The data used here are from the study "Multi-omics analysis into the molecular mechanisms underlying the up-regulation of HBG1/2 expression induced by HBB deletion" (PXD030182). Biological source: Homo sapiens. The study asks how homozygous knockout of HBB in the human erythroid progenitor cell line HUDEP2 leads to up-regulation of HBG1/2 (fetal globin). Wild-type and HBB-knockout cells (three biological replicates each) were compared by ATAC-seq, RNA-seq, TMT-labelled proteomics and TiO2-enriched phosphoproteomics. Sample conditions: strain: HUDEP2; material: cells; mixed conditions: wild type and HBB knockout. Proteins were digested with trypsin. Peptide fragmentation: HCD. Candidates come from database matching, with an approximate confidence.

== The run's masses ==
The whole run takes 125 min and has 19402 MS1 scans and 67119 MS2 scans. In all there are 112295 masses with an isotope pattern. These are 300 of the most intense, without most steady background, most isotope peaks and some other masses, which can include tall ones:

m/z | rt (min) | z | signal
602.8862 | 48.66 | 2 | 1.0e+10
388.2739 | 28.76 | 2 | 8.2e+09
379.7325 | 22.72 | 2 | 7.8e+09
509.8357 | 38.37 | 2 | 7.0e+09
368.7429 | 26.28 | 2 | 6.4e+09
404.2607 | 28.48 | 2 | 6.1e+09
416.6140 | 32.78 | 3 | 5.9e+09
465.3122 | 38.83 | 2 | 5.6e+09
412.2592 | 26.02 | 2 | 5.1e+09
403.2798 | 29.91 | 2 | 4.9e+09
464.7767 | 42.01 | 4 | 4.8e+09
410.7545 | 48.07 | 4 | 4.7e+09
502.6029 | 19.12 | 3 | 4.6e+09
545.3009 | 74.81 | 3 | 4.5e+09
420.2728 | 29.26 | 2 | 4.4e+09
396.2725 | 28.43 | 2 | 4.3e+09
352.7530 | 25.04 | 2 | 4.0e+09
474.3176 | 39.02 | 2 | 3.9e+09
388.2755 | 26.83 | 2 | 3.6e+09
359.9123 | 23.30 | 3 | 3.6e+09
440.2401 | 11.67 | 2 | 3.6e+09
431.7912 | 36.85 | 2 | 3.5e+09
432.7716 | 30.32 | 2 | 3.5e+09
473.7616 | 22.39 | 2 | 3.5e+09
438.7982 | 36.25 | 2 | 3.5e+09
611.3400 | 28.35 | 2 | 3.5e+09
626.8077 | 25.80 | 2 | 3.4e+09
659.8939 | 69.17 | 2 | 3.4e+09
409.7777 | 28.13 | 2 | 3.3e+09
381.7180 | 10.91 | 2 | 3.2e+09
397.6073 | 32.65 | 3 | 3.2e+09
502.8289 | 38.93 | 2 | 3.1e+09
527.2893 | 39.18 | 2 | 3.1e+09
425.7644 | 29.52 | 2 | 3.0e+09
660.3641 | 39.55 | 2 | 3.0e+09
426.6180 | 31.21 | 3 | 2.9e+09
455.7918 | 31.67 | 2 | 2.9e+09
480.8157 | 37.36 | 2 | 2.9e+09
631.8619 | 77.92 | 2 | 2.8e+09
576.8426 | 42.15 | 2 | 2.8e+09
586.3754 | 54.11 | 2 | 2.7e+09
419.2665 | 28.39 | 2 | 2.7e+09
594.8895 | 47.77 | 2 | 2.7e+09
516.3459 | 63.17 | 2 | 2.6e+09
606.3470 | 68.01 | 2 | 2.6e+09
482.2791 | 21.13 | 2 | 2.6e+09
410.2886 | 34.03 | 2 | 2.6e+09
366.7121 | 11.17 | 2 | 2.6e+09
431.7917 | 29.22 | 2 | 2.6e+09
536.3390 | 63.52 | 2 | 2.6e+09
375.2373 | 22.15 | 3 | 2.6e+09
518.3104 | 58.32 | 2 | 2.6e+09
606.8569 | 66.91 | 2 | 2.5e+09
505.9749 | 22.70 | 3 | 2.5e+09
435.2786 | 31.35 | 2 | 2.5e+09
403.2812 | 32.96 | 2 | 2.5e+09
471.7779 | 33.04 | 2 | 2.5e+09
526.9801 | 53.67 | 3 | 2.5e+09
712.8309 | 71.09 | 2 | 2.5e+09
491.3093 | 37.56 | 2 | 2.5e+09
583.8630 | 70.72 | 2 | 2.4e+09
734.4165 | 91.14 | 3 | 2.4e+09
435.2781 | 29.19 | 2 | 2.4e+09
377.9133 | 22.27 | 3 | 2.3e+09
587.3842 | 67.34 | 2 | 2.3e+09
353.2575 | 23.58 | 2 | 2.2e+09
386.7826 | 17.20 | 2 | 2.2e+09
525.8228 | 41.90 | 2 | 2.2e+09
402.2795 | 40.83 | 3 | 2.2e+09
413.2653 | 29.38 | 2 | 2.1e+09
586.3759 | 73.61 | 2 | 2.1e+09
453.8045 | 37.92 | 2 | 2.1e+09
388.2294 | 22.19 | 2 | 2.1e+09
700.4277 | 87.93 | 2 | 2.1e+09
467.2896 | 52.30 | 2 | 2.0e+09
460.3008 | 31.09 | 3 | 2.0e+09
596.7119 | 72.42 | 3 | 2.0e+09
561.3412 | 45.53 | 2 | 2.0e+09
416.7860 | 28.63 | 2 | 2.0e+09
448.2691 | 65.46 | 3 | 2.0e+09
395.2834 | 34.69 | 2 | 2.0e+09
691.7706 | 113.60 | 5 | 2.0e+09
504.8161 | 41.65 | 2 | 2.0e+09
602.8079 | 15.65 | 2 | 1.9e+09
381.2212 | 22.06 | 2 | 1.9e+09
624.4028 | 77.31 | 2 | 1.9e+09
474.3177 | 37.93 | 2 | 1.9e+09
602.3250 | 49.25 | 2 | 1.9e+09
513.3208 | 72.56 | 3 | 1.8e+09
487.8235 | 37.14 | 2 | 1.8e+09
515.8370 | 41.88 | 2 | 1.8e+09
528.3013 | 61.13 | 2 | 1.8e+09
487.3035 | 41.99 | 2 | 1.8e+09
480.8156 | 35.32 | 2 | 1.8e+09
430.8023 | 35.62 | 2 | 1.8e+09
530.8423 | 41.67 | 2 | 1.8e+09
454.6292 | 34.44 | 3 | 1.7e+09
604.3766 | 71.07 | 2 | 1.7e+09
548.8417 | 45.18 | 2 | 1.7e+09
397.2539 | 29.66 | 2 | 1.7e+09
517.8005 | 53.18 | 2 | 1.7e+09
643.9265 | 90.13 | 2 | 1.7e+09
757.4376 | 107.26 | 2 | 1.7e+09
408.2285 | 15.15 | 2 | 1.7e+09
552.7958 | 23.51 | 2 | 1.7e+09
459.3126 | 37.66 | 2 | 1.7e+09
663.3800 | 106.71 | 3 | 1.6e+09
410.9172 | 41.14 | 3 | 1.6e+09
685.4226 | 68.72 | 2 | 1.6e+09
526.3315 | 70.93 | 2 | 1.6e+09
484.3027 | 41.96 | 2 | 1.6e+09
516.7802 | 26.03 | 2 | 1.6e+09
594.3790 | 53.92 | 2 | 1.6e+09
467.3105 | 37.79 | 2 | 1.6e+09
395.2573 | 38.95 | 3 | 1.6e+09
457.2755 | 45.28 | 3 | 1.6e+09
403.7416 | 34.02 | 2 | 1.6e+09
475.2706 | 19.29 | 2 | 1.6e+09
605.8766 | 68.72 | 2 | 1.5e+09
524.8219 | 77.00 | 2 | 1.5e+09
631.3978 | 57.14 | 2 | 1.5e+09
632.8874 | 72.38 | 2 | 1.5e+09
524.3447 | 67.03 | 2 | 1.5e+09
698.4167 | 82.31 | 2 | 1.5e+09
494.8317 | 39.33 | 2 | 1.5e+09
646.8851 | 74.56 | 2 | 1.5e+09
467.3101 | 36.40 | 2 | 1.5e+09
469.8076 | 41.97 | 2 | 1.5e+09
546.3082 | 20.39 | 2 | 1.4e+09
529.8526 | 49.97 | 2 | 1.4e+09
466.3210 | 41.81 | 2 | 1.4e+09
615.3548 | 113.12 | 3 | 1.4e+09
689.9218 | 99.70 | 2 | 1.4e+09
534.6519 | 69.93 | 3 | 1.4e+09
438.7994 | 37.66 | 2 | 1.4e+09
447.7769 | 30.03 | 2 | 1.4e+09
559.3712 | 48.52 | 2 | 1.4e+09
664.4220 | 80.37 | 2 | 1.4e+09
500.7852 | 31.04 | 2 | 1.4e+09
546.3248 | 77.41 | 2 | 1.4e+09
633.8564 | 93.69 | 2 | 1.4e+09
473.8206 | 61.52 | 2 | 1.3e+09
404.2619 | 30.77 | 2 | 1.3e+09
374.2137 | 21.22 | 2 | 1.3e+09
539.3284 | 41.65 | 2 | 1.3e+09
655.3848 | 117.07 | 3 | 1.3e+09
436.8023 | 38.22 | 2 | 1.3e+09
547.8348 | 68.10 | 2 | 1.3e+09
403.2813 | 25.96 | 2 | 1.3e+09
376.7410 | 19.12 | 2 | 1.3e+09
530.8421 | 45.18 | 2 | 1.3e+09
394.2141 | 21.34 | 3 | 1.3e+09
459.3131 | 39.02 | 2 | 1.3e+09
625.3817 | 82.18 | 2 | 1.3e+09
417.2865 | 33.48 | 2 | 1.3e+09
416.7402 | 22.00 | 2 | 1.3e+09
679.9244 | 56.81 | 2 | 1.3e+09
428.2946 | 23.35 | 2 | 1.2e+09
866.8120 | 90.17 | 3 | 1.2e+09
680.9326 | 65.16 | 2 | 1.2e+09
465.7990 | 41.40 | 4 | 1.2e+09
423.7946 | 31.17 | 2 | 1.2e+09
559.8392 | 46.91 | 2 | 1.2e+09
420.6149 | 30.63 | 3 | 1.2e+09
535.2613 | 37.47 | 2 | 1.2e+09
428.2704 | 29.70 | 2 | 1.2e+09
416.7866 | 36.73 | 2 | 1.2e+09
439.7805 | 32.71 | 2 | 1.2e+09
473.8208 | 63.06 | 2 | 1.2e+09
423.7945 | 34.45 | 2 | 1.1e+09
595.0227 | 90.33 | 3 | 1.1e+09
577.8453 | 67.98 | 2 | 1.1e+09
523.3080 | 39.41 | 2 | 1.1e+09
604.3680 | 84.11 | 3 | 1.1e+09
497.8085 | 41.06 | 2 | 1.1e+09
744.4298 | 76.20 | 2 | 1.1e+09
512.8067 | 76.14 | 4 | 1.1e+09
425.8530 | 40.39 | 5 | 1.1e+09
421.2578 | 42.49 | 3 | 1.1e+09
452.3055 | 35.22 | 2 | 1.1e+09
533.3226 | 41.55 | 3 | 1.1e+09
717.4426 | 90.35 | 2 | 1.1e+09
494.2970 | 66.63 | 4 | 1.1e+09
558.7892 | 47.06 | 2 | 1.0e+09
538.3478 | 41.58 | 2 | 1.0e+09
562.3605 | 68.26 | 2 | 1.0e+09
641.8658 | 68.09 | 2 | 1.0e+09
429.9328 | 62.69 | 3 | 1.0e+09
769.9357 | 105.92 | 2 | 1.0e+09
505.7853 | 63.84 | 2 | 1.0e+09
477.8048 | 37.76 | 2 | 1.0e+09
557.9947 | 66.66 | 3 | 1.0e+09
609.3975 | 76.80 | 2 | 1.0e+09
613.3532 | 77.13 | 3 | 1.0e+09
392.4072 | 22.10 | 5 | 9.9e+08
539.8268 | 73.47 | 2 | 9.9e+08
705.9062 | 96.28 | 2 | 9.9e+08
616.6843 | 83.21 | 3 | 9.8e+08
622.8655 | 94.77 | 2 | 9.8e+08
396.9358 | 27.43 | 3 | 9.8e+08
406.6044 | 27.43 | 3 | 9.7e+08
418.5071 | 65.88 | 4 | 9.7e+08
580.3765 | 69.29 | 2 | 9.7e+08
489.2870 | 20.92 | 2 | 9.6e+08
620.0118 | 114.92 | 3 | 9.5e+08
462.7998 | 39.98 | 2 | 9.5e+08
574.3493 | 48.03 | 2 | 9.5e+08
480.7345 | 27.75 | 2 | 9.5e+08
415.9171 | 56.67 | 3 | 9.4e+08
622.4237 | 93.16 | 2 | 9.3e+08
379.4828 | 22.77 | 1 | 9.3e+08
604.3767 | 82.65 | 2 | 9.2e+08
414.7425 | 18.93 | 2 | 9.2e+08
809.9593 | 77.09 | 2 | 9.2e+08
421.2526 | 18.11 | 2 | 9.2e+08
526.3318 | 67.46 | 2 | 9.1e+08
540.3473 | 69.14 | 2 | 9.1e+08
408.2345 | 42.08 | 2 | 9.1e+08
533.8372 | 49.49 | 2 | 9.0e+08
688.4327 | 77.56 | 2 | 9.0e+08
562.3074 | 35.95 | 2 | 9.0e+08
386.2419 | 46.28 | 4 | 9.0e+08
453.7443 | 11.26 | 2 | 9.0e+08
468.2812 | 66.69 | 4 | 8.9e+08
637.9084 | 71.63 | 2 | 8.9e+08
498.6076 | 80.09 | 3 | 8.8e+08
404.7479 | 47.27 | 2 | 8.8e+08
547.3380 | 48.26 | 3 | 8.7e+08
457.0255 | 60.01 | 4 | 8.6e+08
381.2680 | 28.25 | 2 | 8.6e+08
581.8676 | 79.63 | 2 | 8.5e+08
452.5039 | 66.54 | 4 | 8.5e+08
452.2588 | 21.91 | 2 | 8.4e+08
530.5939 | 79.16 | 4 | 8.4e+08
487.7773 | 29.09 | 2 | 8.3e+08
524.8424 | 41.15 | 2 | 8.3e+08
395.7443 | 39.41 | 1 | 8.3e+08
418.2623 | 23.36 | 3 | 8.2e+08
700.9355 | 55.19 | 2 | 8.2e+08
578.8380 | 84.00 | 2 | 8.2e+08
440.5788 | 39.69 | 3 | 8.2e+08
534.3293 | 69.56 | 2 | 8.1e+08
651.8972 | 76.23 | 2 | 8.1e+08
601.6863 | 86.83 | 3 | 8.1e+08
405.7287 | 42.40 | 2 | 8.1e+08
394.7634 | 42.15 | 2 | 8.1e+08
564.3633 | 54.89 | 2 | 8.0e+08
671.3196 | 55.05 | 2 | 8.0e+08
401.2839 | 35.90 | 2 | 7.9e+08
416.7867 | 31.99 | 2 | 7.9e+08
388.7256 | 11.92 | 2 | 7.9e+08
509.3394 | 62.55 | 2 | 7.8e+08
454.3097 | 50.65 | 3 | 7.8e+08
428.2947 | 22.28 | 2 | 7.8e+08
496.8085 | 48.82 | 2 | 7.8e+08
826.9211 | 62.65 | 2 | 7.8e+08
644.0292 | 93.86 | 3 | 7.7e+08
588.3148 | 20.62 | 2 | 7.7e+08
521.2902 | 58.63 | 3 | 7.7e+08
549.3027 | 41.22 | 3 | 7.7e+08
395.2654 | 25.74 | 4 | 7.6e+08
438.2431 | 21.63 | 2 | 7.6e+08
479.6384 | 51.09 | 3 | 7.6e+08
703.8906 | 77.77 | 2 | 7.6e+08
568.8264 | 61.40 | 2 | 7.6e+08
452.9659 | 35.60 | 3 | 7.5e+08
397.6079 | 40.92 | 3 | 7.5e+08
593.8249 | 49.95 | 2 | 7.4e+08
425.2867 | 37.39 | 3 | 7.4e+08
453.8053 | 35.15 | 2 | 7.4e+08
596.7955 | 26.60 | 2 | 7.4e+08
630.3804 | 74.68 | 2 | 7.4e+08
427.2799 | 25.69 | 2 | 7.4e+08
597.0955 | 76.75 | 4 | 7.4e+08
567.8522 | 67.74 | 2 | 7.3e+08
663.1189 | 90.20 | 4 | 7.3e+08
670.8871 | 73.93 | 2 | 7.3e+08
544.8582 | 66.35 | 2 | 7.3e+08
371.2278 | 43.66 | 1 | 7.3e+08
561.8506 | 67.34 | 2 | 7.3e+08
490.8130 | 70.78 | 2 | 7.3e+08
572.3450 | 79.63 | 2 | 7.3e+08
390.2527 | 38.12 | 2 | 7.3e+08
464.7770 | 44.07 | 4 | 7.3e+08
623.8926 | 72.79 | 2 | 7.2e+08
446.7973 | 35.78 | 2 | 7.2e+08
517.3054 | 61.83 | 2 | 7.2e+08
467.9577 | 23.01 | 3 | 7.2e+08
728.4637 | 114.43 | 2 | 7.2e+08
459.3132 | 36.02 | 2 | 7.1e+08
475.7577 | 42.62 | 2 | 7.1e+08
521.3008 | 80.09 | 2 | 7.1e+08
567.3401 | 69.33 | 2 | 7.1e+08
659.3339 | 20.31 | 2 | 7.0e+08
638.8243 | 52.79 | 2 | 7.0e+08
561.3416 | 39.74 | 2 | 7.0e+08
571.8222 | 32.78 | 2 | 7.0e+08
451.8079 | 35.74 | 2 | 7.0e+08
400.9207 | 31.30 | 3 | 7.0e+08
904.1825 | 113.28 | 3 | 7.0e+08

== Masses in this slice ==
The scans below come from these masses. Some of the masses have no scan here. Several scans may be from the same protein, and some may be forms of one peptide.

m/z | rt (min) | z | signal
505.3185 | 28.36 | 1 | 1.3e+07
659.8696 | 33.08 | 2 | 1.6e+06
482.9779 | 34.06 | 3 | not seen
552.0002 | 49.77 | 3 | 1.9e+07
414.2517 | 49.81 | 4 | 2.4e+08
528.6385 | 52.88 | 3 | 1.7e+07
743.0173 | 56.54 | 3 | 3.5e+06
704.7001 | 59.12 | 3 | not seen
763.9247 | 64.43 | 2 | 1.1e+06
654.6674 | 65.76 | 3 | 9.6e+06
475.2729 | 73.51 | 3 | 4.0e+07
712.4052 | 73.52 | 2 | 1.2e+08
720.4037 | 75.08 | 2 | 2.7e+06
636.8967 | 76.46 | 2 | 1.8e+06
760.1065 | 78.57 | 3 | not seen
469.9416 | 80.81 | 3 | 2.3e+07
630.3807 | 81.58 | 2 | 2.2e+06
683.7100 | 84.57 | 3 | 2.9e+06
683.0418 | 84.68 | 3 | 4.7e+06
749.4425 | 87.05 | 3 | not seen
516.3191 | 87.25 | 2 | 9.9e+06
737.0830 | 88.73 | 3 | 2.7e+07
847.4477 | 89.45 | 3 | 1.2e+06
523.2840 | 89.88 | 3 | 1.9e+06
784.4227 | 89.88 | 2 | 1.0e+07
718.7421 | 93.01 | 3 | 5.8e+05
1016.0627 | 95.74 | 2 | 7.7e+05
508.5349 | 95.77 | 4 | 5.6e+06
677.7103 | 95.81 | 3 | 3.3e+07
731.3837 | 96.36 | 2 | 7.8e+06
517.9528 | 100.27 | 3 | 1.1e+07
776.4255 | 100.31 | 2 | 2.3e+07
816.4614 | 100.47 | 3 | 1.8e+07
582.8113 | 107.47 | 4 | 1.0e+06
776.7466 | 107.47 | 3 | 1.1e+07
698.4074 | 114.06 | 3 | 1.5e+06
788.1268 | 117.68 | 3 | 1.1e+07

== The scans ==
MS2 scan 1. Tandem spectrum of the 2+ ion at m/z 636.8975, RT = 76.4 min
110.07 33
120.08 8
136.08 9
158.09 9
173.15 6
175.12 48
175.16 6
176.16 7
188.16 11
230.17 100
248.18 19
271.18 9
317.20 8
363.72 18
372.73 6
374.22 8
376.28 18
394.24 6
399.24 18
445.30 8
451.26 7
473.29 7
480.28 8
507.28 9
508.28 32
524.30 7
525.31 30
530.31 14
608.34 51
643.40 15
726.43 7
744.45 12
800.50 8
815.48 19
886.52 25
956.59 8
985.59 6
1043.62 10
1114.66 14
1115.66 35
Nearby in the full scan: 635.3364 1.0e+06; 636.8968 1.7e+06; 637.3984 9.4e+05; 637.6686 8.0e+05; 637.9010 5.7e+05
Fragment matches: 158.09: y1-17, 175.12: y1, 230.17: intact tag, 271.18: y2-17, 317.20: b1, 374.22: b2, 445.30: a3, 473.29: b3, 530.31: b4, 643.40: b5, 726.43: b6-18, 744.45: b6, 800.50: y8, 815.48: b7, 886.52: b8, 956.59: y10, 985.59: b9
First choice: [TMT6plex]-SGVGLTAAVLR
Confidence in the match: 99%
Competing matches: none

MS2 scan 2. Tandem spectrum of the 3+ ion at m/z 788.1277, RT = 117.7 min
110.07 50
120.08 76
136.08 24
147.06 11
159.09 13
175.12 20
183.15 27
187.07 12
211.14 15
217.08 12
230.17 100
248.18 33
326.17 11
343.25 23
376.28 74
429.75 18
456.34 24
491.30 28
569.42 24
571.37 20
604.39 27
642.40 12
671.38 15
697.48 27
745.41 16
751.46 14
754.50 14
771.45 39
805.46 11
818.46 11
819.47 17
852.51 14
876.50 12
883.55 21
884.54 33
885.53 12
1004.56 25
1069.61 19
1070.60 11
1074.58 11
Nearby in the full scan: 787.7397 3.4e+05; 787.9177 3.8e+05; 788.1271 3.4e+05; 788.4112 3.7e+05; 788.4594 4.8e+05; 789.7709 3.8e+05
Fragment matches: 120.08: immonium F, 230.17: intact tag, 343.25: b1, 376.28: y1, 456.34: b2, 491.30: y2, 569.42: b3, 604.39: y3, 697.48: b4, 751.46: y4, 754.50: b5, 852.51: y5, 883.55: b6, 1069.61: b8
First choice: [TMT6plex]-LLLQGEADQSLLTFIDK[TMT6plex]
Confidence in the match: 99%
Competing matches: none

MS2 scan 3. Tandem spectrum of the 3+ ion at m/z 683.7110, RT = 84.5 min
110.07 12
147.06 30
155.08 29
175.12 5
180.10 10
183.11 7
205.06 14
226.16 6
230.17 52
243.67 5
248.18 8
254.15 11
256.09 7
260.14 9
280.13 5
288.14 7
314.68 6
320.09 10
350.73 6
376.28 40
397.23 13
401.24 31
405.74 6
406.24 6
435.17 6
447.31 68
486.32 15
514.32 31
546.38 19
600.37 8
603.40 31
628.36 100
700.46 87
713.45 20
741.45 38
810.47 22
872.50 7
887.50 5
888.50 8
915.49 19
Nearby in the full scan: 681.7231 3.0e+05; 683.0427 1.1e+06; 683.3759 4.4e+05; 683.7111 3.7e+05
Fragment matches: 155.08: internal PG, 205.06: internal M[+15.9949]G, 230.17: intact tag, 254.15: internal PGV, 260.14: internal IC[+71.0371]-28, 288.14: internal IC[+71.0371], 320.09: internal M[+15.9949]GD, 350.73: y5(2+), 376.28: y1, 401.24: b2, 435.17: internal C[+71.0371]LM[+15.9949], 447.31: y2, 486.32: a3, 514.32: b3, 546.38: y3, 600.37: a4, 603.40: y4, 628.36: b4, 700.46: y5, 713.45: a5, 741.45: b5, 872.50: y7, 887.50: a6, 888.50: a6 13C, 915.49: b6
First choice: [+229.1629]-GNINIC[+71.0371]LM[+15.9949]GDPGVAK[+229.1629] via the M+2 peak
Confidence in the match: 90%
Competing matches: none

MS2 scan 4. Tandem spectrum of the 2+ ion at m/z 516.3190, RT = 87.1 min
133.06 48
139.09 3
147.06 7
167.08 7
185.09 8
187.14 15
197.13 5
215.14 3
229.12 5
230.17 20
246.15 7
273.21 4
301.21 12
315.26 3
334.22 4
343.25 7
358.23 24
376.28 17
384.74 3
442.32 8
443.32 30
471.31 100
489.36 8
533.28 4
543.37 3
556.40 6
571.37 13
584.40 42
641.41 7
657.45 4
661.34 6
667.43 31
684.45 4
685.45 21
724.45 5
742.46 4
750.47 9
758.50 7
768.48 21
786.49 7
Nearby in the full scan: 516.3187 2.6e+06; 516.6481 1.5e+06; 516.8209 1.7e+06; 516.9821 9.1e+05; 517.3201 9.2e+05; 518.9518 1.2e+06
Fragment matches: 133.06: y1, 187.14: internal LT-28, 197.13: internal LT-18, 215.14: internal LT, 229.12: y2-17, 230.17: intact tag, 246.15: y2, 273.21: a1, 301.21: b1, 358.23: b2, 443.32: a3, 471.31: b3, 556.40: a4, 584.40: b4, 657.45: a5, 667.43: b5-18, 685.45: b5, 758.50: a6, 768.48: b6-18, 786.49: b6
First choice: [TMT6plex]-AGILTTLN
Confidence in the match: 99%
Competing matches: none

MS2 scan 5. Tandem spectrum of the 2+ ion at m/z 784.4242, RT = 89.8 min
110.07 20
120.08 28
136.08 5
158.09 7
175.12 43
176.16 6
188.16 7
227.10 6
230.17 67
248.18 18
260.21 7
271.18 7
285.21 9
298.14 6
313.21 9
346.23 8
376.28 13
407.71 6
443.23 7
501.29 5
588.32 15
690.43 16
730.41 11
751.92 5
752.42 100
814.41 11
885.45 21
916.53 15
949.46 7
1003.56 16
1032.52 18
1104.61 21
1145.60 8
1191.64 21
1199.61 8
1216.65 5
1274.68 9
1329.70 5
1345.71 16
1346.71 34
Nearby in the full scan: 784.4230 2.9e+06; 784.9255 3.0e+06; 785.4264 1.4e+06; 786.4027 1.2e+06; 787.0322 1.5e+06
Fragment matches: 120.08: immonium F, 158.09: y1-17, 175.12: y1, 230.17: intact tag, 271.18: y2-17, 298.14: internal PEA, 501.29: b3-64, 588.32: b4-64, 690.43: y6, 752.42: p-64(2+), 814.41: b6-64, 885.45: b7-64, 916.53: y8, 949.46: b7, 1003.56: y9, 1032.52: b8-64, 1104.61: y10, 1145.60: b9-64, 1191.64: y11, 1216.65: b10-64
First choice: [TMT6plex]-M[Oxidation]STSPEAFLALR
Confidence in the match: 99%
Competing matches: none

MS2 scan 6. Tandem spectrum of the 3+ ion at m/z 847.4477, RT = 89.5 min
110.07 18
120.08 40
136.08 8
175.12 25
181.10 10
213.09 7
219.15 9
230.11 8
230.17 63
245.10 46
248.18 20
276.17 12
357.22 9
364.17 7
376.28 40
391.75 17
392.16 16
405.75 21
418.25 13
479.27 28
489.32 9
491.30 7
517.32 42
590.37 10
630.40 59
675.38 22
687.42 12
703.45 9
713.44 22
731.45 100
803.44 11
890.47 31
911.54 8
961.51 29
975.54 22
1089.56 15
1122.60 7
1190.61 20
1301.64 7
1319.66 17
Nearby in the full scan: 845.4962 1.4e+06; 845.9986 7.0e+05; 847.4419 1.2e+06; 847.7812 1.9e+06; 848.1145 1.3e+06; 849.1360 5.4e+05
Fragment matches: 120.08: immonium F, 175.12: y1, 230.11: internal TQ, 230.17: intact tag, 245.10: internal PM[Oxidation], 276.17: y2, 392.16: internal PM[Oxidation]F, 418.25: b2, 489.32: a3, 517.32: b3, 630.40: b4, 675.38: y6, 703.45: a5, 713.44: b5-18, 731.45: b5, 803.44: y7, 890.47: y8, 911.54: b7-64, 961.51: y9, 975.54: b7, 1089.56: y10, 1122.60: b8, 1190.61: y11, 1301.64: y12-18, 1319.66: y12
First choice: [TMT6plex]-STVLTPM[Oxidation]FVETQASQGTLQTR
Confidence in the match: 95%
Competing matches: none

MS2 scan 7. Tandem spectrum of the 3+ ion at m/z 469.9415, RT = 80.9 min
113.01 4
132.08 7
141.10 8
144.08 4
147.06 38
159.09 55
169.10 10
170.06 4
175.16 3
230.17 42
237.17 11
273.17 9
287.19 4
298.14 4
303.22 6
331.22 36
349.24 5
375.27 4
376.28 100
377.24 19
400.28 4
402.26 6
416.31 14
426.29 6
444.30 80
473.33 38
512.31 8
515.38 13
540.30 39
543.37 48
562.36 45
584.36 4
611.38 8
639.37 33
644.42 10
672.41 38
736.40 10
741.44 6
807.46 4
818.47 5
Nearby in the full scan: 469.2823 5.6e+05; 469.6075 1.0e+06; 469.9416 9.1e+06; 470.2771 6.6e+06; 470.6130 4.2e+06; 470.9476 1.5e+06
Fragment matches: 159.09: immonium W, 230.17: intact tag, 273.17: y2-17(2+), 303.22: a1, 331.22: b1, 376.28: y1, 416.31: a2, 426.29: b2-18, 444.30: b2, 515.38: a3, 543.37: b3, 562.36: y2, 644.42: a4, 672.41: b4, 736.40: y3
First choice: [+229.1629]-TLVEC[+71.0371]WK[+229.1629]
Confidence in the match: 90%
Competing matches: none

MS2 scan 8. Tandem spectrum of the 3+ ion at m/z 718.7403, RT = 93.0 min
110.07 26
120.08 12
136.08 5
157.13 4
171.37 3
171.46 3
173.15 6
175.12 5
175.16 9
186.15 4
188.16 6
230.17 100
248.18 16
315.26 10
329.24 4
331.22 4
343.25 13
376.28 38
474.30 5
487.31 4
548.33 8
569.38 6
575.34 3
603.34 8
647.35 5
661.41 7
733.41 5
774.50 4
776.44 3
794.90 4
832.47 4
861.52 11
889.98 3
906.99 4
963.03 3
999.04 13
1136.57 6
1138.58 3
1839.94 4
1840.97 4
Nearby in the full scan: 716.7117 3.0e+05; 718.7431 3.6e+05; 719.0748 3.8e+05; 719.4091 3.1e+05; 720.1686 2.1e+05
Fragment matches: 230.17: intact tag, 315.26: a1, 343.25: b1, 376.28: y1, 474.30: b2, 548.33: y3, 575.34: a3, 603.34: b3, 647.35: b7(2+), 661.41: y4, 774.50: y5, 776.44: y10(2+), 832.47: b11(2+), 861.52: y6, 889.98: b12(2+)
First choice: [TMT6plex]-LMEMSK[TMT6plex]DSLLGDK[TMT6plex]
Confidence in the match: 99%
Competing matches: none

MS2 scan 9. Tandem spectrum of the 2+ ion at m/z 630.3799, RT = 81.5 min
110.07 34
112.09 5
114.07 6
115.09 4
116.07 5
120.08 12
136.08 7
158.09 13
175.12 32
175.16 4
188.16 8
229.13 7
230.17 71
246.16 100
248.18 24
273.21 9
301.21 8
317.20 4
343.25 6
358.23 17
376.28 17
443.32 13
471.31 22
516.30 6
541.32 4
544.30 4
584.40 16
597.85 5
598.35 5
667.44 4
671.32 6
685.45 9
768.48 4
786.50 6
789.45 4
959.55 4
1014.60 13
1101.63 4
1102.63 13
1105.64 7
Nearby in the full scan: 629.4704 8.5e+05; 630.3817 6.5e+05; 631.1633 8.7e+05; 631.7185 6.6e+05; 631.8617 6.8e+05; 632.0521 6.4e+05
Against scan 4, the neutral mass is about 228.12 Da heavier. The peaks in common include scan 4's b1, b2, b3, b4, b5 and b6.
Fragment matches: 112.09: immonium R-17, 158.09: y1-17, 175.12: y1, 229.13: y2-17, 230.17: intact tag, 246.16: y2, 273.21: a1, 301.21: b1, 358.23: b2, 443.32: a3, 471.31: b3, 584.40: b4, 667.44: b5-18, 685.45: b5, 768.48: b6-18, 786.50: b6, 789.45: y7, 959.55: y9, 1014.60: b8
First choice: [TMT6plex]-AGILTTLN[Deamidated]AR
Confidence in the match: 99%
Competing matches: none

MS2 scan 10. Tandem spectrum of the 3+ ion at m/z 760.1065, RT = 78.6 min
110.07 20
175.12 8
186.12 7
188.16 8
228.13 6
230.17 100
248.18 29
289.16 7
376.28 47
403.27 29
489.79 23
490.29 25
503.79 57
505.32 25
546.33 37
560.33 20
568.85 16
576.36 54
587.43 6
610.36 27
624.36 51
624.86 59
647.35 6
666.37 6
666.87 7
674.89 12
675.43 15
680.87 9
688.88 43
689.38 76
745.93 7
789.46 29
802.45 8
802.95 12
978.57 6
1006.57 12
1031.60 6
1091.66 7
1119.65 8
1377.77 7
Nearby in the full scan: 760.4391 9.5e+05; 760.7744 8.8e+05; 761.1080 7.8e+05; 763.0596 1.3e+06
Fragment matches: 228.13: internal IN, 230.17: intact tag, 376.28: y1, 503.79: b5(2+), 505.32: y2, 560.33: b6(2+), 576.36: y3, 587.43: b1, 624.36: b7(2+), 624.86: b7(2+) 13C, 675.43: y4, 688.88: b8(2+), 789.46: y5, 802.45: b10(2+), 802.95: b10(2+) 13C, 978.57: a5, 1006.57: b5, 1031.60: y7, 1091.66: a6, 1119.65: b6
First choice: [TMT6plex]-K[TMT6plex]GGSW[Dioxidation]IQEINVAEK[TMT6plex]
Confidence in the match: 85%
Competing matches: something unlisted [15%]

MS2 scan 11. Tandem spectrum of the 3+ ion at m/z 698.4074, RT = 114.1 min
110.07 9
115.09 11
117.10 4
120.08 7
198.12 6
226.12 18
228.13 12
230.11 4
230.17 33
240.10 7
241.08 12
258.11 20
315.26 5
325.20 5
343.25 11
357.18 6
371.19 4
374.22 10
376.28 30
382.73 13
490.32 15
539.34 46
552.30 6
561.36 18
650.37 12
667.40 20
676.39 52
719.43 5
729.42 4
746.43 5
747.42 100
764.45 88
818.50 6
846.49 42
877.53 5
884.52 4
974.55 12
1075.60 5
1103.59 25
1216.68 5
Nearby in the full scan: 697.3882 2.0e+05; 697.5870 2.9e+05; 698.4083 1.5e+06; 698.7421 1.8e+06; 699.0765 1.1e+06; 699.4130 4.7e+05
Fragment matches: 120.08: immonium F, 198.12: internal PQ-28, 226.12: internal PQ, 228.13: internal VQ, 230.11: internal QE-28, 230.17: intact tag, 240.10: internal QE-18, 258.11: internal QE, 315.26: a1, 343.25: b1, 357.18: internal VQE, 371.19: internal QEL, 374.22: y4-17(2+), 376.28: y1, 382.73: y4(2+), 490.32: b2, 539.34: y2, 561.36: b3, 650.37: y3-17, 667.40: y3, 676.39: b4, 719.43: a5, 729.42: b5-18, 747.42: b5, 764.45: y4, 818.50: a6, 846.49: b6, 877.53: y5, 974.55: b7, 1075.60: a8, 1103.59: b8, 1216.68: b9
First choice: [TMT6plex]-LFADAVQELLPQYK[TMT6plex]
Confidence in the match: 99%
Competing matches: none

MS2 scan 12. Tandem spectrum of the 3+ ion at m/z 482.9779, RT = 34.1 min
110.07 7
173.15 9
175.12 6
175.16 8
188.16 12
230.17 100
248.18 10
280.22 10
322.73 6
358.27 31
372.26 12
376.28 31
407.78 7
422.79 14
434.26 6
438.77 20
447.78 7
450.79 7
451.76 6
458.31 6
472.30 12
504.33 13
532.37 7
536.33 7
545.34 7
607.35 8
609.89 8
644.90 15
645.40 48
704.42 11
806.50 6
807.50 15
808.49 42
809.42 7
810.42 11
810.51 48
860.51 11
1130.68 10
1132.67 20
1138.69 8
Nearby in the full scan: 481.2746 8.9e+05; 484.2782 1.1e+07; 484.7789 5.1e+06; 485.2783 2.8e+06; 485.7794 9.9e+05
Fragment matches: 230.17: intact tag, 322.73: b2(2+), 358.27: y1-18, 372.26: b3(2+), 376.28: y1, 407.78: b4(2+), 472.30: b5(2+), 504.33: y2, 536.33: b6(2+), 704.42: y4, 860.51: y6
First choice: [TMT6plex]-K[TMT6plex]GVAEQK[TMT6plex]
Confidence in the match: 90%
Competing matches: none

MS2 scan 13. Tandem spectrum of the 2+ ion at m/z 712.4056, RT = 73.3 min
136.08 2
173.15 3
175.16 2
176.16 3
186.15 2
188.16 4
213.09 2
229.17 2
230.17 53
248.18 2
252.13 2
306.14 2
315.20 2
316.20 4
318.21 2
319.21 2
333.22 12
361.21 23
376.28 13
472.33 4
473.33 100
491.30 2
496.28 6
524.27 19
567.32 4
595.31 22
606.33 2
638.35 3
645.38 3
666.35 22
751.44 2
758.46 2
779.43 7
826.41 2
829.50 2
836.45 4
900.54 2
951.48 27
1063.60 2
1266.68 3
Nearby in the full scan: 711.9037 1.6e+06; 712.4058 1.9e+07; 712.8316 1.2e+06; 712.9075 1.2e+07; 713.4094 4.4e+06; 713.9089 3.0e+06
Fragment matches: 136.08: immonium Y, 213.09: internal DP, 230.17: intact tag, 306.14: internal YAA, 333.22: a1, 361.21: b1, 376.28: y1, 473.33: y2, 496.28: a2, 524.27: b2, 567.32: a3, 595.31: b3, 638.35: a4, 645.38: y4, 666.35: b4, 751.44: a5, 758.46: y5, 779.43: b5, 829.50: y6, 836.45: b6, 900.54: y7, 951.48: b7, 1063.60: y8
First choice: [TMT6plex]-MYAALGDPK[TMT6plex]
Confidence in the match: 99%
Competing matches: none

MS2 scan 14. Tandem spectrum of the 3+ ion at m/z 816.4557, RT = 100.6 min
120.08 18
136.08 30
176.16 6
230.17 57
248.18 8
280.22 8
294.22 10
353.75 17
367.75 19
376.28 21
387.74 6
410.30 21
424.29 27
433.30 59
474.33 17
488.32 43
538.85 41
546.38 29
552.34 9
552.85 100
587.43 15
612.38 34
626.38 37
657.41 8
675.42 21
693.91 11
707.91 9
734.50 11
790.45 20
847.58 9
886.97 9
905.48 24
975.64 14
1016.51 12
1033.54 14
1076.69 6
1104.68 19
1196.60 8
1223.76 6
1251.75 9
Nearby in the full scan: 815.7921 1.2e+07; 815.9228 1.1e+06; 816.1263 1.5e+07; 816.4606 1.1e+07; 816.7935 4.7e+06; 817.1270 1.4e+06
Fragment matches: 120.08: immonium F, 136.08: immonium Y, 230.17: intact tag, 294.22: b1(2+), 367.75: b2(2+), 376.28: y1, 424.29: b3(2+), 433.30: y2, 488.32: b4(2+), 546.38: y3, 552.85: b5(2+), 587.43: b1, 626.38: b6(2+), 657.41: y4-18, 675.42: y4, 707.91: b7(2+), 734.50: b2, 790.45: y5, 847.58: b3, 886.97: b10(2+), 905.48: y6, 975.64: b4, 1016.51: y7-17, 1033.54: y7, 1076.69: a5, 1104.68: b5, 1196.60: y8, 1223.76: a6, 1251.75: b6
First choice: [TMT6plex]-K[TMT6plex]FLQEFYQDDELGK[TMT6plex]
Confidence in the match: 99%
Competing matches: none

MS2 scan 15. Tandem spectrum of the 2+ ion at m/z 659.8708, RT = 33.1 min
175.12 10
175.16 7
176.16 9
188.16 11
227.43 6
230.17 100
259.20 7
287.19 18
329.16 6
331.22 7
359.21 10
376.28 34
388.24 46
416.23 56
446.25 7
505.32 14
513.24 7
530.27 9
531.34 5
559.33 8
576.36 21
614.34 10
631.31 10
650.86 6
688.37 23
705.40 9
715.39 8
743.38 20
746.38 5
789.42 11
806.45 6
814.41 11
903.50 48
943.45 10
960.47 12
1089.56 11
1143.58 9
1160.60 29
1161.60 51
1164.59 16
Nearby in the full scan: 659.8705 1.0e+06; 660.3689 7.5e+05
Fragment matches: 230.17: intact tag, 259.20: a1, 287.19: b1, 376.28: y1, 388.24: a2, 416.23: b2, 505.32: y2, 559.33: y3-17, 576.36: y3, 614.34: b4, 650.86: p-18(2+), 688.37: y4-17, 705.40: y4, 715.39: a5, 743.38: b5, 789.42: y5-17, 806.45: y5, 814.41: b6, 903.50: y6, 943.45: b7
First choice: [TMT6plex]-GEPTEAEK[TMT6plex]
Confidence in the match: 90%
Competing matches: none

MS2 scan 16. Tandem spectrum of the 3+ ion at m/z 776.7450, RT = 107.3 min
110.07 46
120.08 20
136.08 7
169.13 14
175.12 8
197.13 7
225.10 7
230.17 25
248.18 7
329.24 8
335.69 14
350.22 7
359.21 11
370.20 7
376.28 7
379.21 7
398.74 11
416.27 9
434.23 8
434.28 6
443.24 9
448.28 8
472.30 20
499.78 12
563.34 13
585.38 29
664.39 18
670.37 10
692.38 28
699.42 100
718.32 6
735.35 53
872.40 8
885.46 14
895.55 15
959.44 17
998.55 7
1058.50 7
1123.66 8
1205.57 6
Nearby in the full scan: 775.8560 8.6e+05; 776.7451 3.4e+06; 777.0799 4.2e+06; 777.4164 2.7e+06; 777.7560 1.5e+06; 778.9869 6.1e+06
Fragment matches: 110.07: immonium H, 120.08: immonium F, 169.13: internal PV-28, 175.12: y1, 197.13: internal PV, 225.10: internal SH, 230.17: intact tag, 359.21: b1, 472.30: b2, 585.38: b3, 699.42: b4, 718.32: y6-17, 735.35: y6, 872.40: y7, 895.55: b6, 959.44: y8, 1058.50: y9, 1123.66: b8, 1205.57: y10
First choice: [+229.1629]-ELLNPVVEFVSHPSTTC[+71.0371]R
Confidence in the match: 90%
Competing matches: none

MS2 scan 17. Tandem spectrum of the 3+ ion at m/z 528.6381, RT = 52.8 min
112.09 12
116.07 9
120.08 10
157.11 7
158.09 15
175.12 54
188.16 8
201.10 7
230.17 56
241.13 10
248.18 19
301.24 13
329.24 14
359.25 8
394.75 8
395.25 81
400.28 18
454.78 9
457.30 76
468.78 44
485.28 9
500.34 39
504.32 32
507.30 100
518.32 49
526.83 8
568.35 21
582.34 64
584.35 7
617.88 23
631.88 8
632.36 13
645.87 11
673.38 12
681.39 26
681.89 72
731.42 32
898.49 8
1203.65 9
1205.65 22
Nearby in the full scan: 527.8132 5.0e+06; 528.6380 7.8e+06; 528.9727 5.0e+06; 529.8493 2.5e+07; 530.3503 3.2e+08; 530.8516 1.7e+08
Fragment matches: 112.09: immonium R-17, 120.08: immonium F, 157.11: y1-18, 158.09: y1-17, 175.12: y1, 230.17: intact tag, 395.25: b3(2+), 468.78: b4(2+), 485.28: y4-64, 507.30: p-64(3+), 518.32: b5(2+), 582.34: b6(2+), 584.35: y5-64, 631.88: b7(2+), 731.42: y6-64
First choice: [TMT6plex]-SK[TMT6plex]DFVQVM[Oxidation]R
Confidence in the match: 99%
Competing matches: none

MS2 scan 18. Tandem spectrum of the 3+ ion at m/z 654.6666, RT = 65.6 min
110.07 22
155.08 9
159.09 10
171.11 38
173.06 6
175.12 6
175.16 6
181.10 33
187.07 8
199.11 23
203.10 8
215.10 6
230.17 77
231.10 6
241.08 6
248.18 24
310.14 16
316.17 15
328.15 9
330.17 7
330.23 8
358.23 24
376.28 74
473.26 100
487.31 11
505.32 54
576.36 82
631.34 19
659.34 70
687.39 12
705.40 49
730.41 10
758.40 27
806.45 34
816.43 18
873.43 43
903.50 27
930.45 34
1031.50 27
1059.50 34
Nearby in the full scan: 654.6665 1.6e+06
Compared with scan 15, the neutral mass is about 643.25 Da heavier. Shared peaks include that scan's y1, y2, y3, y4, y5 and y6. Shifted by that mass: that scan's b1 to 930.45 (b6 here), b2 to 1059.50 (b7 here).
Fragment matches: 159.09: immonium W, 171.11: internal PT-28, 173.06: internal DG, 181.10: internal PT-18, 187.07: internal GE, 199.11: internal PT, 203.10: internal TE-28, 215.10: internal VD, 230.17: intact tag, 231.10: internal TE, 310.14: internal EPT-18, 328.15: internal EPT, 330.23: a1, 358.23: b1, 376.28: y1, 473.26: b2, 487.31: y2-18, 505.32: y2, 576.36: y3, 631.34: a3, 659.34: b3, 687.39: y4-18, 705.40: y4, 730.41: a4, 758.40: b4, 806.45: y5, 873.43: b5, 903.50: y6, 930.45: b6, 1031.50: a7, 1059.50: b7
First choice: [TMT6plex]-QDWVDGEPTEAEK[TMT6plex]
Confidence in the match: 99%
Competing matches: none

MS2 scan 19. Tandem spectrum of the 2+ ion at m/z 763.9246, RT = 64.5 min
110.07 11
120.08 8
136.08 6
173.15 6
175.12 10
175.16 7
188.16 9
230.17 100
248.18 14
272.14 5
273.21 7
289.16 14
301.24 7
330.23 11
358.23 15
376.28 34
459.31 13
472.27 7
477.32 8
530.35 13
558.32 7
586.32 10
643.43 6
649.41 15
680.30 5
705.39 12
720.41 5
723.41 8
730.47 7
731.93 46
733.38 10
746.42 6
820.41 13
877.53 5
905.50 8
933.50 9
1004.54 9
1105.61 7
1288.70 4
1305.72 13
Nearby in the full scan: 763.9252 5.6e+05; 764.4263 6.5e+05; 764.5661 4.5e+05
Fragment matches: 120.08: immonium F, 230.17: intact tag, 330.23: a1, 358.23: b1, 376.28: y1, 459.31: y2-64, 472.27: b2, 530.35: y3-64, 558.32: a3, 586.32: b3, 643.43: y4-64, 705.39: a4, 730.47: y5-64, 731.93: p-64(2+), 733.38: b4, 820.41: b5, 877.53: y6-64, 905.50: a6, 933.50: b6, 1004.54: b7
First choice: [TMT6plex]-QNNFSLAM[Oxidation]K[TMT6plex]
Confidence in the match: 99%
Competing matches: none

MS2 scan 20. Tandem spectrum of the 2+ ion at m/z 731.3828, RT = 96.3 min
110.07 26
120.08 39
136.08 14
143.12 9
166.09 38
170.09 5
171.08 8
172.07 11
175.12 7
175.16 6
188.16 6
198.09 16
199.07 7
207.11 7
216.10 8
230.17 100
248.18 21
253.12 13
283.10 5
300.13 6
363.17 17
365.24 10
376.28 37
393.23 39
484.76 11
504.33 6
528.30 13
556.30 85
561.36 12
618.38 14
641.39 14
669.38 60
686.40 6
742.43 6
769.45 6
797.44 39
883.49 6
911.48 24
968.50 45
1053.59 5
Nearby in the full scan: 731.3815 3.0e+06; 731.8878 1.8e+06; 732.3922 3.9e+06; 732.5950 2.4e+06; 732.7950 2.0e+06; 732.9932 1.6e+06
Fragment matches: 120.08: immonium F, 136.08: immonium Y, 166.09: y1, 172.07: internal NG, 198.09: internal QS-18, 216.10: internal QS, 230.17: intact tag, 253.12: y2, 300.13: internal QNG, 363.17: y3-18, 365.24: a1, 393.23: b1, 528.30: a2, 556.30: b2, 641.39: a3, 669.38: b3, 769.45: a4, 797.44: b4, 883.49: a5, 911.48: b5, 968.50: b6
First choice: [TMT6plex]-YYIQNGIQSF
Confidence in the match: 99%
Competing matches: none

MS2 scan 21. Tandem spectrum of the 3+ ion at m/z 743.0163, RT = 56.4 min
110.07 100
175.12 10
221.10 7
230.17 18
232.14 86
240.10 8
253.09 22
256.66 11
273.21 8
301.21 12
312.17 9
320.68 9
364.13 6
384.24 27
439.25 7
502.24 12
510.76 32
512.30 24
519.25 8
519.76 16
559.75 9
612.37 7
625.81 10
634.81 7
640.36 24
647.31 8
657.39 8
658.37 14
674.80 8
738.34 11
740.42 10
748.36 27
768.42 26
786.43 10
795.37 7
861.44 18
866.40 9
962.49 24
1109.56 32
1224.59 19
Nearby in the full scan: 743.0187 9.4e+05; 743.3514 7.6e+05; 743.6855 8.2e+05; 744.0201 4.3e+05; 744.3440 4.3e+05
Fragment matches: 110.07: immonium H, 175.12: y1, 230.17: intact tag, 232.14: y2, 253.09: internal HD, 273.21: a1, 301.21: b1, 384.24: b2-98, 510.76: b7-98(2+), 512.30: b3-98, 519.25: y5, 559.75: b7(2+), 634.81: b9-98(2+), 640.36: b4-98, 647.31: y6, 674.80: b9-18(2+), 738.34: b4, 748.36: y7, 768.42: b5-98, 861.44: y8, 866.40: b5, 962.49: y9, 1109.56: y10, 1224.59: y11
First choice: [TMT6plex]-AT[Phospho]QQQHDFTLTQTADGR
Confidence in the match: 99%
Competing matches: none

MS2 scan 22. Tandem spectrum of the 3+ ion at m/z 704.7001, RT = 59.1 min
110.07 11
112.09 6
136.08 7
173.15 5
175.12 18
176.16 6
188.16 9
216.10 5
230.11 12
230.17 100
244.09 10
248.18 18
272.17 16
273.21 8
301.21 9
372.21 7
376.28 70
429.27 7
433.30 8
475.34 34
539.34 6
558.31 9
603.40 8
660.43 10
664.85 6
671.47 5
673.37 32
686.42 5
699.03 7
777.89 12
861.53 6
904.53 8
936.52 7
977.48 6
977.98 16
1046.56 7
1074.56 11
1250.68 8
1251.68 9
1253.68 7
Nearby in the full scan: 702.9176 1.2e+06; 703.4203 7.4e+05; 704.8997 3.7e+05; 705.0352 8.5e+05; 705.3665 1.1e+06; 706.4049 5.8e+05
Fragment matches: 230.17: intact tag, 273.21: a1, 301.21: b1, 376.28: y1, 429.27: b2, 475.34: y2, 558.31: b3, 603.40: y3, 664.85: y10(2+), 699.03: p-17(3+), 777.89: y12(2+)
First choice: [TMT6plex]-AQEPESGLSEETQVK[TMT6plex] with a sodium ion in place of a proton (+21.982 Da) (unlocalised)
Confidence in the match: 90%
Competing matches: none

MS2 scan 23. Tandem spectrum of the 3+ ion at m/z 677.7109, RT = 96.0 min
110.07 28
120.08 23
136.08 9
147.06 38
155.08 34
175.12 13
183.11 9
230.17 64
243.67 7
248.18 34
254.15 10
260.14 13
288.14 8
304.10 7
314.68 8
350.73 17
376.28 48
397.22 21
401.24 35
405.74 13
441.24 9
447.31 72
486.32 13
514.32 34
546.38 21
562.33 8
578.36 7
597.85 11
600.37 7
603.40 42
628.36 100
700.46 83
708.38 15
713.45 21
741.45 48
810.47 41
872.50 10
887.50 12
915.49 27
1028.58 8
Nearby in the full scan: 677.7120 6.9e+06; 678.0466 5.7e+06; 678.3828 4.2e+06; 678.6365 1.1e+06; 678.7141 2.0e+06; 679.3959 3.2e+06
Fragment matches: 155.08: internal PG, 230.17: intact tag, 254.15: internal PGV, 260.14: internal IC[+71.0371]-28, 288.14: internal IC[+71.0371], 304.10: internal MGD, 350.73: y5(2+), 376.28: y1, 401.24: b2, 447.31: y2, 486.32: a3, 514.32: b3, 546.38: y3, 600.37: a4, 603.40: y4, 628.36: b4, 700.46: y5, 713.45: a5, 741.45: b5, 872.50: y7, 887.50: a6, 915.49: b6, 1028.58: b7
First choice: [+229.1629]-GNINIC[+71.0371]LMGDPGVAK[+229.1629]
Confidence in the match: 90%
Competing matches: none

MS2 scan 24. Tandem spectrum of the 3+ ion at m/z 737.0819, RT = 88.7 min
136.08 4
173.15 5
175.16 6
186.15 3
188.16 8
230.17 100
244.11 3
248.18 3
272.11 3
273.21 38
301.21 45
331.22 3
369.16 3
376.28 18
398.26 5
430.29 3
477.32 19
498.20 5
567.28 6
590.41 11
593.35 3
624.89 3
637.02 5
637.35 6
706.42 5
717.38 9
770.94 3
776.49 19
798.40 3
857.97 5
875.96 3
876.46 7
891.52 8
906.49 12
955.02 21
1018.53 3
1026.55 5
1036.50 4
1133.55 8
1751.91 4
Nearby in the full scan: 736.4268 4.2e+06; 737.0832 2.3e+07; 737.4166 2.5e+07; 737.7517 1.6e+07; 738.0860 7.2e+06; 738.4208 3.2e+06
Fragment matches: 136.08: immonium Y, 230.17: intact tag, 244.11: internal PC[+71.0371]-28, 272.11: internal PC[+71.0371], 273.21: a1, 301.21: b1, 369.16: internal PPC[+71.0371], 376.28: y1, 398.26: b2, 477.32: y2, 498.20: internal PPC[+71.0371]E, 590.41: y3, 624.89: y6(2+), 637.02: y11(3+), 637.35: y11(3+) 13C, 706.42: y7(2+), 717.38: b8(2+), 770.94: y8(2+), 776.49: y4, 798.40: b5, 857.97: y9(2+), 891.52: y5, 906.49: y10(2+), 955.02: y11(2+), 1018.53: internal PPC[+71.0371]EYK[+229.1629], 1036.50: internal PC[+71.0371]EYK[+229.1629]D
First choice: [+229.1629]-APPC[+71.0371]EYK[+229.1629]DWLTK[+229.1629]
Confidence in the match: 90%
Competing matches: none

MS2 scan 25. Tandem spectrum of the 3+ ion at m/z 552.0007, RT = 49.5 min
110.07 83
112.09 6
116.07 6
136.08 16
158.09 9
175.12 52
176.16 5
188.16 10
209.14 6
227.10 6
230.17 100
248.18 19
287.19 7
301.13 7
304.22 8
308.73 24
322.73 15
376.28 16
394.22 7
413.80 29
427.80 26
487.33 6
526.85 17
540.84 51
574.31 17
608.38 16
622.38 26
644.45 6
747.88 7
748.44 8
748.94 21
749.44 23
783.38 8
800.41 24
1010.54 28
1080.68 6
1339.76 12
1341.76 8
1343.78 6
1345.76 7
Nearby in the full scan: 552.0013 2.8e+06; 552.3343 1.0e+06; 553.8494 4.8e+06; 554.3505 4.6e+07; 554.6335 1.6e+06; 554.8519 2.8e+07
Fragment matches: 110.07: immonium H, 112.09: immonium R-17, 136.08: immonium Y, 158.09: y1-17, 175.12: y1, 227.10: internal PE, 230.17: intact tag, 287.19: b1, 301.13: internal YH, 322.73: b2(2+), 394.22: y3-17, 427.80: b4(2+), 540.84: b6(2+), 574.31: y4, 622.38: b7(2+), 644.45: b2, 783.38: y6-17, 800.41: y6, 1010.54: y8, 1080.68: b6
First choice: [TMT6plex]-GK[TMT6plex]PLPEYHVR
Confidence in the match: 99%
Competing matches: none

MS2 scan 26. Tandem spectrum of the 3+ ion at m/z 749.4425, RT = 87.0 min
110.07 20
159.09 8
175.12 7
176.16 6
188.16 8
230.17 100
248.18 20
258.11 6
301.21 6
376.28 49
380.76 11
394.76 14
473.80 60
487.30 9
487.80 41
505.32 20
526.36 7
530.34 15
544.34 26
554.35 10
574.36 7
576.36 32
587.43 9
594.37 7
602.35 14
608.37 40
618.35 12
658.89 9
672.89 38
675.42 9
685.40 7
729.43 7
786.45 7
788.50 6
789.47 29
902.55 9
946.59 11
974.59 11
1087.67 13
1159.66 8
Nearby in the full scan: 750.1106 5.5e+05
Relative to scan 10, this peptide measures about 31.99 Da lighter. Shared peaks include that scan's b1, y1, y2, y3, y4 and y5. Shifted by that mass, divided by the ion's charge: that scan's b5 to 974.59, b5(2+) to 487.80, b6 to 1087.67, b6(2+) to 544.34, b7(2+) to 608.37.
Fragment matches: 159.09: immonium W, 230.17: intact tag, 258.11: internal QE, 376.28: y1, 394.76: b4(2+), 487.80: b5(2+), 505.32: y2, 544.34: b6(2+), 576.36: y3, 587.43: b1, 608.37: b7(2+), 672.89: b8(2+), 675.42: y4, 729.43: b9(2+), 786.45: b10(2+), 788.50: b4, 789.47: y5, 902.55: y6, 946.59: a5, 974.59: b5, 1087.67: b6, 1159.66: y8
First choice: [TMT6plex]-K[TMT6plex]GGSWIQEINVAEK[TMT6plex]
Confidence in the match: 99%
Competing matches: none

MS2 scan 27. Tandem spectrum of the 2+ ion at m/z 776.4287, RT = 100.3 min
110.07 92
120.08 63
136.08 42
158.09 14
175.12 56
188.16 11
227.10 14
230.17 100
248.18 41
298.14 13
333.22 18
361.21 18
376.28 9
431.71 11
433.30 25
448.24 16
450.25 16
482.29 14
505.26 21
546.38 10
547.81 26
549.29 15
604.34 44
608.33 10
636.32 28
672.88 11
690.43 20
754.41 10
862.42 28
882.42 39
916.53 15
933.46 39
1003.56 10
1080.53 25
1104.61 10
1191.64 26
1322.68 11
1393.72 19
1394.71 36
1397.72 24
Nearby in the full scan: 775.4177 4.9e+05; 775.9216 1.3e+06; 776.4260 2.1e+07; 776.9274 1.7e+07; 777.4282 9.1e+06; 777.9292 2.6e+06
Relative to scan 5, the neutral mass is about 15.99 Da lighter. Shared peaks include that scan's y1, y6, y8, y9, y10 and y11. Moved by the same mass: scan 5's b7 to 933.46.
Fragment matches: 120.08: immonium F, 158.09: y1-17, 175.12: y1, 230.17: intact tag, 298.14: internal PEA, 333.22: a1, 361.21: b1, 448.24: b2, 549.29: b3, 608.33: a4, 636.32: b4, 690.43: y6, 862.42: b6, 916.53: y8, 933.46: b7, 1003.56: y9, 1080.53: b8, 1104.61: y10, 1191.64: y11
First choice: [TMT6plex]-MSTSPEAFLALR
Confidence in the match: 99%
Competing matches: none

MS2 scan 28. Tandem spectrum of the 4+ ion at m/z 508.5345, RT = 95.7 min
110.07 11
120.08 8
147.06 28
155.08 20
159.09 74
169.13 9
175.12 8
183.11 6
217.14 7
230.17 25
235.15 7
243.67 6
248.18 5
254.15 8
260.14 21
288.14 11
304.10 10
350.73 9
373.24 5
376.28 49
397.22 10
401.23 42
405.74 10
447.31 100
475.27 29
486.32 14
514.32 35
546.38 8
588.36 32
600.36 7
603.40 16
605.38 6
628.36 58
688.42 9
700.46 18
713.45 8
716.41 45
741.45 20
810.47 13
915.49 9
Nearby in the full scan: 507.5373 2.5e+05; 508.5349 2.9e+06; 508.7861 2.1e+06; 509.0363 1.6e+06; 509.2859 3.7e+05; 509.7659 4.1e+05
Same neutral mass as scan 23, at another charge and at about the same time. The peaks in common include that scan's b5, b6, y1, y2, y3, y4, y5 and y5(2+).
Fragment matches: 155.08: internal PG, 230.17: intact tag, 254.15: internal PGV, 260.14: internal IC[+71.0371]-28, 288.14: internal IC[+71.0371], 304.10: internal MGD, 350.73: y5(2+), 373.24: a2, 376.28: y1, 401.23: b2, 447.31: y2, 486.32: a3, 514.32: b3, 546.38: y3, 600.36: a4, 603.40: y4, 628.36: b4, 700.46: y5, 713.45: a5, 741.45: b5, 915.49: b6
First choice: [+229.1629]-GNINIC[+71.0371]LMGDPGVAK[+229.1629]
Confidence in the match: 90%
Competing matches: none

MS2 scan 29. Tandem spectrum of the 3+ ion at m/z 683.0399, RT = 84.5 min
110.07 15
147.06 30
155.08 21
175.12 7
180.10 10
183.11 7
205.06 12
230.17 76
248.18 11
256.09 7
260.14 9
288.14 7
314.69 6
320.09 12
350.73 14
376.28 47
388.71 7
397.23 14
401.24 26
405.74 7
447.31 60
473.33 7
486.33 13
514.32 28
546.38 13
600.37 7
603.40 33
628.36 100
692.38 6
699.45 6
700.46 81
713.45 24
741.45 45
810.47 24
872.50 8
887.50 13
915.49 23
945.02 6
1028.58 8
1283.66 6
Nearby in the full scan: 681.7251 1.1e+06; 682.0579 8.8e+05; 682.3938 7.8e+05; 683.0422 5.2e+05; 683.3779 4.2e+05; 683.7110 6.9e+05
Relative to scan 23, this peptide measures about 15.99 Da heavier. Shared peaks include that scan's b7, y1, y2, y3, y4, y5, y5(2+) and y7.
Fragment matches: 155.08: internal PG, 205.06: internal M[+15.9949]G, 230.17: intact tag, 260.14: internal IC[+71.0371]-28, 288.14: internal IC[+71.0371], 320.09: internal M[+15.9949]GD, 350.73: y5(2+), 376.28: y1, 401.24: b2, 447.31: y2, 486.33: a3, 514.32: b3, 546.38: y3, 600.37: a4, 603.40: y4, 628.36: b4, 700.46: y5, 713.45: a5, 741.45: b5, 872.50: y7, 887.50: a6, 915.49: b6, 1028.58: b7, 1283.66: b10-64
First choice: [+229.1629]-GNINIC[+71.0371]LM[+15.9949]GDPGVAK[+229.1629]
Confidence in the match: 90%
Competing matches: none

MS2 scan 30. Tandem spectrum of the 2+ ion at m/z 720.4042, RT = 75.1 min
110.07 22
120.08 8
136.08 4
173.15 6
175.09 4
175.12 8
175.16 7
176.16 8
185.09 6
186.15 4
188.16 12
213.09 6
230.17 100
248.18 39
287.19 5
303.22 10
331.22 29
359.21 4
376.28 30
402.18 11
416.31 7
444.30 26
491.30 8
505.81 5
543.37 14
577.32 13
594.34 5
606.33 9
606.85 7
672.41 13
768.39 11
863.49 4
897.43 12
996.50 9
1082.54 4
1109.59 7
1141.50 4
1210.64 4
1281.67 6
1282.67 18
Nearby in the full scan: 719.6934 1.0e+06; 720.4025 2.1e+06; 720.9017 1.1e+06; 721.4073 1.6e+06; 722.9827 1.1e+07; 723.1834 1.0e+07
Fragment matches: 230.17: intact tag, 303.22: a1, 331.22: b1, 376.28: y1, 416.31: a2, 444.30: b2, 543.37: b3, 577.32: y2-17, 594.34: y2, 672.41: b4, 768.39: y3, 897.43: y4, 996.50: y5, 1109.59: y6
First choice: [+229.1629]-TLVEC[+71.0371]W[+31.9898]K[+229.1629]
Confidence in the match: 40%
Competing matches: something unlisted [60%]

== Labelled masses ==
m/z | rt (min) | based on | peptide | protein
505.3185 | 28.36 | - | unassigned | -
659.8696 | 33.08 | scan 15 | [TMT6plex]-GEPTEAEK[TMT6plex] | PRKDC
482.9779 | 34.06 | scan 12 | [TMT6plex]-K[TMT6plex]GVAEQK[TMT6plex] | PRKDC
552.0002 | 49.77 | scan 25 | [TMT6plex]-GK[TMT6plex]PLPEYHVR | PRKDC
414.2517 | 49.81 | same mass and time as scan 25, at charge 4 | [TMT6plex]-GK[TMT6plex]PLPEYHVR | PRKDC
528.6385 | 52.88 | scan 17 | [TMT6plex]-SK[TMT6plex]DFVQVM[Oxidation]R | PRKDC
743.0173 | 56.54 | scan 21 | [TMT6plex]-AT[Phospho]QQQHDFTLTQTADGR | PRKDC
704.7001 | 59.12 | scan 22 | [TMT6plex]-AQEPESGLSEETQVK[TMT6plex] plus a sodium ion in place of a proton (+21.982 Da), site not determined | PRKDC
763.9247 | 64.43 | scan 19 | [TMT6plex]-QNNFSLAM[Oxidation]K[TMT6plex] | PRKDC
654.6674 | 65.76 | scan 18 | [TMT6plex]-QDWVDGEPTEAEK[TMT6plex] | PRKDC
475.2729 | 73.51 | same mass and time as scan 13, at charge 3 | [TMT6plex]-MYAALGDPK[TMT6plex] | PRKDC
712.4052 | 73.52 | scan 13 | [TMT6plex]-MYAALGDPK[TMT6plex] | PRKDC
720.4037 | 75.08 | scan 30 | [+229.1629]-TLVEC[+71.0371]W[+31.9898]K[+229.1629] (only a guess) | PRKDC, if the peptide is right
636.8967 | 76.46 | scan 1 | [TMT6plex]-SGVGLTAAVLR | MCM7
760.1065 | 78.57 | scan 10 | [TMT6plex]-K[TMT6plex]GGSW[Dioxidation]IQEINVAEK[TMT6plex] | PRKDC
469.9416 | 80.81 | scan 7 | [+229.1629]-TLVEC[+71.0371]WK[+229.1629] | PRKDC
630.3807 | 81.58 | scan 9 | [TMT6plex]-AGILTTLN[Deamidated]AR | MCM7
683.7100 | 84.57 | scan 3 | [+229.1629]-GNINIC[+71.0371]LM[+15.9949]GDPGVAK[+229.1629] via the M+2 peak | MCM7
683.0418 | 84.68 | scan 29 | [+229.1629]-GNINIC[+71.0371]LM[+15.9949]GDPGVAK[+229.1629] | MCM7
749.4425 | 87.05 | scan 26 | [TMT6plex]-K[TMT6plex]GGSWIQEINVAEK[TMT6plex] | PRKDC
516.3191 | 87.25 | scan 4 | [TMT6plex]-AGILTTLN | MCM7
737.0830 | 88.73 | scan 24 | [+229.1629]-APPC[+71.0371]EYK[+229.1629]DWLTK[+229.1629] | PRKDC
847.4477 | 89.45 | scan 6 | [TMT6plex]-STVLTPM[Oxidation]FVETQASQGTLQTR | PRKDC
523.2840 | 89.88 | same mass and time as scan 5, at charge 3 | [TMT6plex]-M[Oxidation]STSPEAFLALR | PRKDC
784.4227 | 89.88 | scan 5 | [TMT6plex]-M[Oxidation]STSPEAFLALR | PRKDC
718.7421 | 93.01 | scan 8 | [TMT6plex]-LMEMSK[TMT6plex]DSLLGDK[TMT6plex] | MCM7
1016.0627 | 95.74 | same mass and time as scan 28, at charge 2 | [+229.1629]-GNINIC[+71.0371]LMGDPGVAK[+229.1629] | MCM7
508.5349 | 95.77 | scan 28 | [+229.1629]-GNINIC[+71.0371]LMGDPGVAK[+229.1629] | MCM7
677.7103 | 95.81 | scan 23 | [+229.1629]-GNINIC[+71.0371]LMGDPGVAK[+229.1629] | MCM7
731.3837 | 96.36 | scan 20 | [TMT6plex]-YYIQNGIQSF | PRKDC
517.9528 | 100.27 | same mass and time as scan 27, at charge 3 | [TMT6plex]-MSTSPEAFLALR | PRKDC
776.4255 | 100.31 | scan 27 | [TMT6plex]-MSTSPEAFLALR | PRKDC
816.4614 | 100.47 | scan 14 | [TMT6plex]-K[TMT6plex]FLQEFYQDDELGK[TMT6plex] | MCM7
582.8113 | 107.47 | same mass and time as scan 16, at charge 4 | [+229.1629]-ELLNPVVEFVSHPSTTC[+71.0371]R | PRKDC
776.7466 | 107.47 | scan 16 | [+229.1629]-ELLNPVVEFVSHPSTTC[+71.0371]R | PRKDC
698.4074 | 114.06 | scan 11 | [TMT6plex]-LFADAVQELLPQYK[TMT6plex] | MCM7
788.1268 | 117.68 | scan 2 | [TMT6plex]-LLLQGEADQSLLTFIDK[TMT6plex] | PRKDC

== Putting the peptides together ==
- Scans 1, 3, 4, 8, 9, 11, 14, 23, 28 and 29: 7 peptides of DNA replication licensing factor MCM7 (MCM7, P33993). These scans cover residues 15-28, 76-89, 373-387, 410-420, 472-481 and 636-648 of its 719 residues.
- Scans 2, 5, 6, 7, 10, 12, 13, 15, 16, 17, 18, 19, 20, 21, 22, 24, 25, 26 and 27: 17 peptides of DNA-dependent protein kinase catalytic subunit (PRKDC, P78527). These scans cover residues 2240-2246, 2417-2425, 2453-2470, 2599-2619, 2637-2653, 2746-2752, 2979-2991, 3051-3067, 3101-3110, 3249-3257, 3613-3621, 3709-3718, 3834-3845, 3890-3901, 4023-4036 and 4091-4105 of its 4128 residues. Scan 30 may belong here too.